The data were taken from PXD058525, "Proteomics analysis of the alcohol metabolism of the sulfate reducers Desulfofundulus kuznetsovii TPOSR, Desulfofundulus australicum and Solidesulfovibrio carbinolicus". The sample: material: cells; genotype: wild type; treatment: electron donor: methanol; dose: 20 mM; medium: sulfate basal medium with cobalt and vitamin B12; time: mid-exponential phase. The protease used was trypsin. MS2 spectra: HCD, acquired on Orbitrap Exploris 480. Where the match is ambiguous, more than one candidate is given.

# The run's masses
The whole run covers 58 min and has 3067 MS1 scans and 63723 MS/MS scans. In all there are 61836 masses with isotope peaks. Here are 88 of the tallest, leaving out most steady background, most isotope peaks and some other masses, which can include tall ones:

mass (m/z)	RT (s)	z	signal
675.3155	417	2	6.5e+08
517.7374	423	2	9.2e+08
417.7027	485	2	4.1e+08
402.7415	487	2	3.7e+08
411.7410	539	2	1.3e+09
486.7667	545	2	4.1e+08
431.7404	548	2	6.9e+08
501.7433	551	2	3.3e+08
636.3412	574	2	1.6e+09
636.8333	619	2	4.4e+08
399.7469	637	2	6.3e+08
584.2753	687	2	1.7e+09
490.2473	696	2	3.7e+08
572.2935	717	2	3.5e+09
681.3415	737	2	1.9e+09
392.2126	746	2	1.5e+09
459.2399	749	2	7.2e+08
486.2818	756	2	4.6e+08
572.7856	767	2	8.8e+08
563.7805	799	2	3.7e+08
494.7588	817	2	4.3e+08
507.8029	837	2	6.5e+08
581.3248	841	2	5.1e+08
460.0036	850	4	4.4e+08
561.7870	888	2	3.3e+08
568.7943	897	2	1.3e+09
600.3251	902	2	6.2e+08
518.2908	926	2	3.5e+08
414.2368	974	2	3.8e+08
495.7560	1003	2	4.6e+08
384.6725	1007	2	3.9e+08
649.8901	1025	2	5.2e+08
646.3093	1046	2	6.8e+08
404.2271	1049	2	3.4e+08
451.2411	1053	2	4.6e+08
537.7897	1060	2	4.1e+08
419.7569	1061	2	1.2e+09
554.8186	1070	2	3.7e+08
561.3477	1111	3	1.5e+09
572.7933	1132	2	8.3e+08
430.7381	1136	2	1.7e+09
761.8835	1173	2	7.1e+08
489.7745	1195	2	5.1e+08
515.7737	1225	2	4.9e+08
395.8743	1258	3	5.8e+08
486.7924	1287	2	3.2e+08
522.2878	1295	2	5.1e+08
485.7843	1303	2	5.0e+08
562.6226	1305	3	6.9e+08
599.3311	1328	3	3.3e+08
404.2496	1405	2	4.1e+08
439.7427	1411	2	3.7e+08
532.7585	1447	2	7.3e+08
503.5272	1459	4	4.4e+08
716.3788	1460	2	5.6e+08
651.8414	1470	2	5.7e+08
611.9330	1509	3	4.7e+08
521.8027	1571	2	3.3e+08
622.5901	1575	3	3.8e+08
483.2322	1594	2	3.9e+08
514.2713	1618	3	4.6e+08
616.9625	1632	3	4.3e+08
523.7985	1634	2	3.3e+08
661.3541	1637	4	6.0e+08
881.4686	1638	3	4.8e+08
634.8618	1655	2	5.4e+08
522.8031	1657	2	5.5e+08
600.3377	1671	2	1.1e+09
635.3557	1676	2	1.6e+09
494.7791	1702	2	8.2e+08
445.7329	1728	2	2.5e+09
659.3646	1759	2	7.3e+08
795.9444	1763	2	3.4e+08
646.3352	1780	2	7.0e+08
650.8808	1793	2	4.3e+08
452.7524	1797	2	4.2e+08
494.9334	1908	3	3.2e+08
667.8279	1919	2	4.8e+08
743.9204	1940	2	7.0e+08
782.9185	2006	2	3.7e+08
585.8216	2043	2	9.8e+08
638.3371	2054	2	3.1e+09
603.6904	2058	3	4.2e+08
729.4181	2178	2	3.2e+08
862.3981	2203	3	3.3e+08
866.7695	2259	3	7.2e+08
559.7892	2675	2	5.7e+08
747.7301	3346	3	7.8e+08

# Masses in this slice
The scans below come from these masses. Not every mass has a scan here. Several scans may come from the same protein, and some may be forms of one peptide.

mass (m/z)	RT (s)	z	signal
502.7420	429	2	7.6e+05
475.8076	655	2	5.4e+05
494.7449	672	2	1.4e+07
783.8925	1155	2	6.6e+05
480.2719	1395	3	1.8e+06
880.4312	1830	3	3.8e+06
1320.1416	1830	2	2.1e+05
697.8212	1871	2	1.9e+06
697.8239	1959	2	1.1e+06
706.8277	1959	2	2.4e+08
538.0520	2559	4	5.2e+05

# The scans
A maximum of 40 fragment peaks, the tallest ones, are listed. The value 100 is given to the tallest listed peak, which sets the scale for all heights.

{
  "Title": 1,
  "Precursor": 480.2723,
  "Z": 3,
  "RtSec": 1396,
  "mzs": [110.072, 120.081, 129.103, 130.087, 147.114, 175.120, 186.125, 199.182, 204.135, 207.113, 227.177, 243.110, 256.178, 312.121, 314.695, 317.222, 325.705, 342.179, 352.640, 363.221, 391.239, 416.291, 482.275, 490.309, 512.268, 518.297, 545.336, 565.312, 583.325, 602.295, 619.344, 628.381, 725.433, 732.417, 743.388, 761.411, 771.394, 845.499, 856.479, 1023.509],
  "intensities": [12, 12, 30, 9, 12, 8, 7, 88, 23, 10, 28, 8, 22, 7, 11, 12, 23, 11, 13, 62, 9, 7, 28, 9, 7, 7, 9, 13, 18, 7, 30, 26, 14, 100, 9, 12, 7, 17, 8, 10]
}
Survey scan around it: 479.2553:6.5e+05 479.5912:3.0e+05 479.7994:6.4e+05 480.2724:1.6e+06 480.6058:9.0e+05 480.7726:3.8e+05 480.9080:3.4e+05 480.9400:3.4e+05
Shortlist:
#1 RVPETLS(-h2o)EEVIGK	0.40
#2 RVPETLSE(-h2o)EVIGK	0.15
#3 RVPET(-h2o)LSEEVIGK	0.10
#4 other	0.35
These differ only in where the modification sits.
Protein: NAD(P)H dehydrogenase (quinone) (C3Y92_00660, A0A4P6HL79, Solidesulfovibrio carbinolicus), if the peptide is right
Annotation (best match):
- 120.081: b2-NH3++
- 129.103: y1-H2O+
- 130.087: y1-NH3+
- 147.114: y1+
- 186.125: y2-H2O+
- 204.135: y2+
- 256.178: b2+
- 317.222: y3+
- 416.291: y4+
- 482.275: b4+
- 512.268: b9++
- 545.336: y5+
- 565.312: b5-H2O+
- 583.325: b5+
- 743.388: y7+
- 856.479: y8+
- 1023.509: b9+

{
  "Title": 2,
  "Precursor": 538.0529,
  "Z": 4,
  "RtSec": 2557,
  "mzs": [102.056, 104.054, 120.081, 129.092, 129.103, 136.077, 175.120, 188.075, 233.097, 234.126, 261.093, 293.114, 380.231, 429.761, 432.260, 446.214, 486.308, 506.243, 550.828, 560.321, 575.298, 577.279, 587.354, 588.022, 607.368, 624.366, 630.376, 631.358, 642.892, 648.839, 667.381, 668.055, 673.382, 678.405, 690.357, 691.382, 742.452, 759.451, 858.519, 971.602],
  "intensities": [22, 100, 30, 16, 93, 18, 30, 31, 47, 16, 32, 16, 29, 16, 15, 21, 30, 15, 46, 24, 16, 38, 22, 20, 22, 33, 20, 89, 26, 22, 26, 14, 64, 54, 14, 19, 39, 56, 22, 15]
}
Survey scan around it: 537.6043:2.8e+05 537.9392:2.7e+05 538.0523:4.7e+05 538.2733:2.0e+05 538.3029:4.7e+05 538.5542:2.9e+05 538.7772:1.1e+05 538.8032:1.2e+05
Shortlist:
#1 MEEYLKAALEIVKAQASVR	0.99
Protein: Transcriptional regulator (C3Y92_16145, A0A4P6HN57, Solidesulfovibrio carbinolicus)
Annotation:
- 102.056: E immonium
- 104.054: M immonium
- 136.077: Y immonium
- 175.120: y1+
- 233.097: a2+
- 261.093: b2+
- 293.114: int(EY)
- 380.231: y7++
- 429.761: y8++
- 432.260: y4+
- 486.308: y9++
- 550.828: y10++
- 560.321: y5+
- 587.354: y16+++
- 607.368: y11++
- 630.376: y17+++
- 631.358: y6+
- 642.892: y12++
- 673.382: y18+++
- 678.405: y13++
- 742.452: y14++
- 759.451: y7+
- 858.519: y8+
- 971.602: y9+

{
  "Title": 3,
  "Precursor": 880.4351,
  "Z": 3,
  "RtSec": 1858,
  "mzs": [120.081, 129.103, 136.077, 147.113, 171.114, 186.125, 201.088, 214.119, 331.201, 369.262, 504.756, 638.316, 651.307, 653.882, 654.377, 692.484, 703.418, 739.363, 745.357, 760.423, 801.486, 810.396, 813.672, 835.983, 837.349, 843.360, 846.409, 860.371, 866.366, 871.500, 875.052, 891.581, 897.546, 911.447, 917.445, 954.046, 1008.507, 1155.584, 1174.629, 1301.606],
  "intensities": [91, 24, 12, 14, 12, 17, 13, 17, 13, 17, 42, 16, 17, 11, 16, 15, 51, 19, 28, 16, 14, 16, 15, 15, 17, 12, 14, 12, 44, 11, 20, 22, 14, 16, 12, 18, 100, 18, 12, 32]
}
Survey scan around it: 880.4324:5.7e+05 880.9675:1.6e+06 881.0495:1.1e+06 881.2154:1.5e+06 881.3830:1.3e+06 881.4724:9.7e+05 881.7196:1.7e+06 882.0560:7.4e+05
Shortlist:
#1 NVAAGIQAAAEAEAAPTDAATPAMDPSK	0.90
Protein: Transcriptional regulator (C3Y92_16145, A0A4P6HN57, Solidesulfovibrio carbinolicus)
Annotation:
- 129.103: y1-H2O+
- 147.113: y1+
- 186.125: a2+
- 214.119: b2+
- 331.201: y3+
- 651.307: y13++
- 745.357: y7+
- 846.409: y8+
- 917.445: y9+
- 1301.606: y13+

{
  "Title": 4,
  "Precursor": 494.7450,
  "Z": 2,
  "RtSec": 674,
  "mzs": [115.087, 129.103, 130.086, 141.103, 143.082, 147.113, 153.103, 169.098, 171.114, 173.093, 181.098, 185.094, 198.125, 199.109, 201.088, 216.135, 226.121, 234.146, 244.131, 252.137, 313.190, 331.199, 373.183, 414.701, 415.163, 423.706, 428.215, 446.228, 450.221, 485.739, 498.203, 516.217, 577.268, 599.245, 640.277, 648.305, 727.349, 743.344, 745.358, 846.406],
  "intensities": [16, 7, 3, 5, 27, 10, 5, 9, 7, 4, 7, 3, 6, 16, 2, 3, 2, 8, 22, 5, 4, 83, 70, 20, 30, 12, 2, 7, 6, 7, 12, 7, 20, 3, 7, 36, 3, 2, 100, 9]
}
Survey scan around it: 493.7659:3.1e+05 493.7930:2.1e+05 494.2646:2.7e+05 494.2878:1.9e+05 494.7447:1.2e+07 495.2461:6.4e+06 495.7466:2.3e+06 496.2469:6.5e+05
Relative to scan 3, this peptide measures about 1650.81 Da lighter. Recurring here: scan 3's y1+, y3+, y7+ and y8+.
Shortlist:
#1 AATPAMDPSK	0.99
Protein: Transcriptional regulator (C3Y92_16145, A0A4P6HN57, Solidesulfovibrio carbinolicus)
Annotation:
- 115.087: a2+
- 129.103: y1-H2O+
- 130.086: y1-NH3+
- 141.103: int(PA-CO)
- 143.082: b2+
- 147.113: y1+
- 169.098: int(PA)
- 171.114: int(TP-CO)
- 173.093: int(AT)
- 181.098: int(TP-H2O)
- 185.094: int(PS)
- 199.109: int(TP)
- 216.135: a3+
- 226.121: b3-H2O+
- 234.146: y2+
- 244.131: b3+
- 313.190: y3-H2O+
- 331.199: y3+
- 373.183: y7++
- 414.701: y8-H2O++
- 423.706: y8++
- 428.215: y4-H2O+
- 446.228: y4+
- 450.221: y9-H2O++
- 485.739: precursor-H2O++
- 577.268: y5+
- 640.277: b7-H2O+
- 648.305: y6+
- 727.349: y7-H2O+
- 745.358: y7+
- 846.406: y8+

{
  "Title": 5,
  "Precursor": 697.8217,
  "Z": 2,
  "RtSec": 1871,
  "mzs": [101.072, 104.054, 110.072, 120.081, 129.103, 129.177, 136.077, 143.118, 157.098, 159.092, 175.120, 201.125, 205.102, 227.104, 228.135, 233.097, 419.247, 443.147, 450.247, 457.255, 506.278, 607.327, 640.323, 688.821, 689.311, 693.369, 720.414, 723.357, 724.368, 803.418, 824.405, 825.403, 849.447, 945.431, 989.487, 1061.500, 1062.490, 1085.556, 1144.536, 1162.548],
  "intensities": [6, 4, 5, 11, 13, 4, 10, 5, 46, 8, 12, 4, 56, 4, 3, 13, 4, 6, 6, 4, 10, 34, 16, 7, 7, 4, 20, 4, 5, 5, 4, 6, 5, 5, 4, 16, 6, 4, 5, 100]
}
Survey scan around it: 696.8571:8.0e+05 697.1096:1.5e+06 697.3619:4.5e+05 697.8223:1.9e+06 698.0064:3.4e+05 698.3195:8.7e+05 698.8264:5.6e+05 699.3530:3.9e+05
Shortlist:
#1 TMTD(-h2o)DEITSMLR	0.45
#2 TMTDD(-h2o)EITSMLR	0.45
#3 other	0.10
These differ only in where the modification sits.
Protein: Transcriptional regulator (C3Y92_16145, A0A4P6HN57, Solidesulfovibrio carbinolicus)
Annotation (best match):
- 104.054: M immonium
- 175.120: y1+
- 205.102: a2+
- 233.097: b2+
- 419.247: y3+
- 443.147: int(TD(-h2o)DE)
- 506.278: y4+
- 607.327: y5+
- 688.821: precursor-H2O++
- 689.311: precursor-NH3++
- 720.414: y6+
- 1061.500: y9+
- 1144.536: y10-H2O+
- 1162.548: y10+

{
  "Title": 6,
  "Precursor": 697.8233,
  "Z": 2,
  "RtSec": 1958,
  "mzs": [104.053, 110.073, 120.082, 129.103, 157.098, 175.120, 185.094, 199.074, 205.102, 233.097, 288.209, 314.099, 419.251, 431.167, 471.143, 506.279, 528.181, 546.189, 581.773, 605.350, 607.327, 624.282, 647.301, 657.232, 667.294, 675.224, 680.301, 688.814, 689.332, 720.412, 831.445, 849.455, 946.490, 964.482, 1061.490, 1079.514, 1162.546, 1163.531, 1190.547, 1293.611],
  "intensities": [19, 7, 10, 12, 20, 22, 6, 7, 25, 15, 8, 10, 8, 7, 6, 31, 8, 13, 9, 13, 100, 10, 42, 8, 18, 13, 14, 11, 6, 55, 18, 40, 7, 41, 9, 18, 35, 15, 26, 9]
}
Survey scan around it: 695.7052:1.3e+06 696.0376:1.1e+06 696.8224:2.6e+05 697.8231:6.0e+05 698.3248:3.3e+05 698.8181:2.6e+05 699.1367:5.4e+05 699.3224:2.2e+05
Shortlist:
#1 TMT(-h2o)DDEITSMLR	0.80
#2 TMTD(-h2o)DEITSMLR	0.10
These differ only in where the modification sits.
Protein: Transcriptional regulator (C3Y92_16145, A0A4P6HN57, Solidesulfovibrio carbinolicus)
Annotation (best match):
- 104.053: M immonium
- 175.120: y1+
- 199.074: int(T(-h2o)D)
- 205.102: a2+
- 233.097: b2+
- 288.209: y2+
- 314.099: int(T(-h2o)DD)
- 419.251: y3+
- 431.167: b4+
- 506.279: y4+
- 528.181: b5-H2O+
- 546.189: b5+
- 581.773: y10++
- 607.327: y5+
- 647.301: y11++
- 688.814: precursor-H2O++
- 720.412: y6+
- 831.445: y7-H2O+
- 849.455: y7+
- 964.482: y8+
- 1061.490: y9-H2O+
- 1079.514: y9+
- 1162.546: y10+

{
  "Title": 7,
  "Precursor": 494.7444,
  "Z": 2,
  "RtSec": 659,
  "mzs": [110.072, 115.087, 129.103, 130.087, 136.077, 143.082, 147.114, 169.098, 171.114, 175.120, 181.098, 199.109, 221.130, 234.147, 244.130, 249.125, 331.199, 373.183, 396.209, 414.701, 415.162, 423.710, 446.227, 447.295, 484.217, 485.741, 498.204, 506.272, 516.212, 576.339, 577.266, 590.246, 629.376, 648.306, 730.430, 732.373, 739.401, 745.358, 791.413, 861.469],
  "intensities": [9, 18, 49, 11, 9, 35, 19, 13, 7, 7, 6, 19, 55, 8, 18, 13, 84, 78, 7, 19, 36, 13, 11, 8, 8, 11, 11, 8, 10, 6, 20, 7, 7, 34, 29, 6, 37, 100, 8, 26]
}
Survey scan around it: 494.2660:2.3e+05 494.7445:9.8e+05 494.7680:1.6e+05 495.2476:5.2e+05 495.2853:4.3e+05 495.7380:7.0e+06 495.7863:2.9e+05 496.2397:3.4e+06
Same precursor as scan 4 and at about the same time. Shared peaks include scan 4's y2+, y3+, y4+, y5+, y6+, y7+, y7++ and y8++.
Shortlist:
#1 AATPAMDPSK	0.99
Protein: Transcriptional regulator (C3Y92_16145, A0A4P6HN57, Solidesulfovibrio carbinolicus)
Annotation:
- 115.087: a2+
- 129.103: y1-H2O+
- 130.087: y1-NH3+
- 143.082: b2+
- 147.114: y1+
- 169.098: int(PA)
- 171.114: int(TP-CO)
- 181.098: int(TP-H2O)
- 199.109: int(TP)
- 234.147: y2+
- 244.130: b3+
- 331.199: y3+
- 373.183: y7++
- 414.701: y8-H2O++
- 423.710: y8++
- 446.227: y4+
- 485.741: precursor-H2O++
- 577.266: y5+
- 648.306: y6+
- 745.358: y7+

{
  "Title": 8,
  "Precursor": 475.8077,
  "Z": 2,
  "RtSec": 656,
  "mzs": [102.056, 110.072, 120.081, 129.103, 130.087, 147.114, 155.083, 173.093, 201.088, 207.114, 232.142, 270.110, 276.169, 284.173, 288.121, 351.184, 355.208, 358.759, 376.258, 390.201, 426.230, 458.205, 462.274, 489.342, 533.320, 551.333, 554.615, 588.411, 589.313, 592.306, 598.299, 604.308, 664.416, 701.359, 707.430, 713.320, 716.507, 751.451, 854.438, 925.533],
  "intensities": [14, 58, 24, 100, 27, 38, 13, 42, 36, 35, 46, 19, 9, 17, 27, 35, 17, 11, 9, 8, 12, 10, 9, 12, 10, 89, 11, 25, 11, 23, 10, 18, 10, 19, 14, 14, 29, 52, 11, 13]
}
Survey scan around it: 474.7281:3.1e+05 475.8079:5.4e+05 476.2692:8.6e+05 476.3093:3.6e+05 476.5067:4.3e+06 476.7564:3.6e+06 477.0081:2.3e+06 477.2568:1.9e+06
Shortlist:
#1 SFKVITKK	0.50
#2 SFKVLTKK	0.50
The sequence fits with Ile and with Leu.
Protein: Transcriptional regulator (C3Y92_16145, A0A4P6HN57, Solidesulfovibrio carbinolicus)
Annotation (best match):
- 120.081: F immonium
- 129.103: y1-H2O+
- 130.087: y1-NH3+
- 147.114: y1+
- 207.114: a2+
- 358.759: y6++
- 376.258: y3+
- 462.274: b4+
- 489.342: y4+
- 588.411: y5+
- 716.507: y6+

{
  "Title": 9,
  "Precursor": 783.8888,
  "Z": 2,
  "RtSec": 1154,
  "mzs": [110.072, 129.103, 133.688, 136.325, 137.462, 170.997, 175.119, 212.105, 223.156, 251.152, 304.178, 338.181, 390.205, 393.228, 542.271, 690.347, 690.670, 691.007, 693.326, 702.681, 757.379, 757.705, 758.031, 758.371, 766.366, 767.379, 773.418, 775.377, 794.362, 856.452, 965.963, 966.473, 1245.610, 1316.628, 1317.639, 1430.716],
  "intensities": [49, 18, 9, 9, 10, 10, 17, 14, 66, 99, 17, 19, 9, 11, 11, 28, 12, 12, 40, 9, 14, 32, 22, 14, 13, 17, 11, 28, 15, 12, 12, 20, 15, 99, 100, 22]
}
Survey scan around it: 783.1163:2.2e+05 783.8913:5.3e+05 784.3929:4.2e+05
Shortlist:
#1 HLAAH(ox)NLTPEEYR	0.70
#2 other	0.30
Protein: Transcriptional regulator (C3Y92_16145, A0A4P6HN57, Solidesulfovibrio carbinolicus), if the peptide is right
Annotation:
- 110.072: H immonium
- 175.119: y1+
- 223.156: a2+
- 251.152: b2+
- 304.178: b3-H2O+
- 338.181: y2+
- 393.228: b4+
- 542.271: b10-NH3++
- 693.326: y5+
- 773.418: b7+
- 775.377: precursor-NH3++
- 794.362: y6+
- 856.452: b8-H2O+
- 1245.610: y10+
- 1316.628: y11+
- 1317.639: y11+ 13C

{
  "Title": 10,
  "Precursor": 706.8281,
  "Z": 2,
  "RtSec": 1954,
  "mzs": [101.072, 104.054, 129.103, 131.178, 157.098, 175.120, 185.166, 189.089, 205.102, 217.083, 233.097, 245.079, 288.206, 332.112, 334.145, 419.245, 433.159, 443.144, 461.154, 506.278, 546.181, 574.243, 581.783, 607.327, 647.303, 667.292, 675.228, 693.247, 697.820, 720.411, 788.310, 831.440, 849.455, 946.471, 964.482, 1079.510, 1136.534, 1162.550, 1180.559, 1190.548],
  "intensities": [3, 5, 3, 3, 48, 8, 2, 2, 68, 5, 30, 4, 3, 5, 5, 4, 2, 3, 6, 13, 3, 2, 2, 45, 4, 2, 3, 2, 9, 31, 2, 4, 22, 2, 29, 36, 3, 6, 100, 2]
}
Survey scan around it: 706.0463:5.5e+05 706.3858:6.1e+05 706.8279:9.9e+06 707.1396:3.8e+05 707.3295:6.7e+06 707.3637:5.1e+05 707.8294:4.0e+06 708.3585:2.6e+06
Shortlist:
#1 TMTDDEITSMLR	0.99
Protein: Transcriptional regulator (C3Y92_16145, A0A4P6HN57, Solidesulfovibrio carbinolicus)
Annotation:
- 104.054: M immonium
- 175.120: y1+
- 189.089: int(TS)
- 205.102: a2+
- 217.083: int(TD)
- 233.097: b2+
- 245.079: int(DE)
- 288.206: y2+
- 332.112: int(TDD)
- 334.145: b3+
- 419.245: y3+
- 461.154: int(TDDE)
- 506.278: y4+
- 581.783: y10-H2O++
- 607.327: y5+
- 647.303: y11-H2O++
- 675.228: b6-H2O+
- 693.247: b6+
- 697.820: precursor-H2O++
- 720.411: y6+
- 831.440: y7-H2O+
- 849.455: y7+
- 946.471: y8-H2O+
- 964.482: y8+
- 1079.510: y9+
- 1162.550: y10-H2O+
- 1180.559: y10+

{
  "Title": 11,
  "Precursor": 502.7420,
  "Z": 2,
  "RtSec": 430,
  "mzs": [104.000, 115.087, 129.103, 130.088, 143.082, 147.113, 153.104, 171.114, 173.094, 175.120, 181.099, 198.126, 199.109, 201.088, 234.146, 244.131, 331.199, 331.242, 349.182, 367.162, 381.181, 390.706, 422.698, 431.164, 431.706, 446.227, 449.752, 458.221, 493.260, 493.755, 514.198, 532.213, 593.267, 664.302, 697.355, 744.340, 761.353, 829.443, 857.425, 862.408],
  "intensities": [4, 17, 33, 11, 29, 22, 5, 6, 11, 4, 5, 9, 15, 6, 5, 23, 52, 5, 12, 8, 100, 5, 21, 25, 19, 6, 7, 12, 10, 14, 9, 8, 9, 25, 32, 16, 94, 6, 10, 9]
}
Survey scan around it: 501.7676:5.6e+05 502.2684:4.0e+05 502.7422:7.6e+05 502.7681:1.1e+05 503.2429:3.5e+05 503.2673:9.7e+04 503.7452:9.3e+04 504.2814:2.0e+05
Against scan 4, the neutral mass is about 15.99 Da heavier. Recurring here: scan 4's b2+, b3+, y1+, y2+, y3+ and y4+. Shifted by that mass, divided by the ion's charge: that scan's y5+ to 593.267, y6+ to 664.302, y7+ to 761.353, y7++ to 381.181, y8+ to 862.408.
Shortlist:
#1 AATPAM(ox)DPSK	0.99
Protein: Transcriptional regulator (C3Y92_16145, A0A4P6HN57, Solidesulfovibrio carbinolicus)
Annotation:
- 115.087: a2+
- 129.103: y1-H2O+
- 130.088: y1-NH3+
- 143.082: b2+
- 147.113: y1+
- 171.114: int(TP-CO)
- 173.094: int(AT)
- 181.099: int(TP-H2O)
- 199.109: int(TP)
- 234.146: y2+
- 244.131: b3+
- 331.199: y3+
- 349.182: y7-CH4SO++
- 381.181: y7++
- 422.698: y8-H2O++
- 431.164: int(PAM(ox)D)
- 431.706: y8++
- 446.227: y4+
- 458.221: y9-H2O++
- 593.267: y5+
- 664.302: y6+
- 697.355: y7-CH4SO+
- 761.353: y7+
- 862.408: y8+

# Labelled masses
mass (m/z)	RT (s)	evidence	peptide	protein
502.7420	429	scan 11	AATPAM(ox)DPSK	Transcriptional regulator (A0A4P6HN57)
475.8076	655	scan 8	SFKVITKK (I or L uncertain)	Transcriptional regulator (A0A4P6HN57)
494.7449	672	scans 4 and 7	AATPAMDPSK	Transcriptional regulator (A0A4P6HN57)
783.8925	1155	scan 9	HLAAH(ox)NLTPEEYR (uncertain)	Transcriptional regulator (A0A4P6HN57), if the peptide is right
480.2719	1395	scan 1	RVPETLS(-h2o)EEVIGK (only a guess)	NAD(P)H dehydrogenase (quinone) (A0A4P6HL79), if the peptide is right
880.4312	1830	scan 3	NVAAGIQAAAEAEAAPTDAATPAMDPSK	Transcriptional regulator (A0A4P6HN57)
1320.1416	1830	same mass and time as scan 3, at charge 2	NVAAGIQAAAEAEAAPTDAATPAMDPSK	Transcriptional regulator (A0A4P6HN57)
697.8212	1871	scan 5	TMTD(-h2o)DEITSMLR (site uncertain)	Transcriptional regulator (A0A4P6HN57)
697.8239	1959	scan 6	TMT(-h2o)DDEITSMLR (site uncertain)	Transcriptional regulator (A0A4P6HN57)
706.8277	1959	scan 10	TMTDDEITSMLR	Transcriptional regulator (A0A4P6HN57)
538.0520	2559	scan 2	MEEYLKAALEIVKAQASVR	Transcriptional regulator (A0A4P6HN57)

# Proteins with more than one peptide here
- Scans 2, 3, 4, 5, 6, 7, 8, 10 and 11: 5 peptides of Transcriptional regulator (C3Y92_16145, A0A4P6HN57, Solidesulfovibrio carbinolicus). These scans cover residues 1-59 and 74-81 of its 132 residues. Scan 9 may belong here too.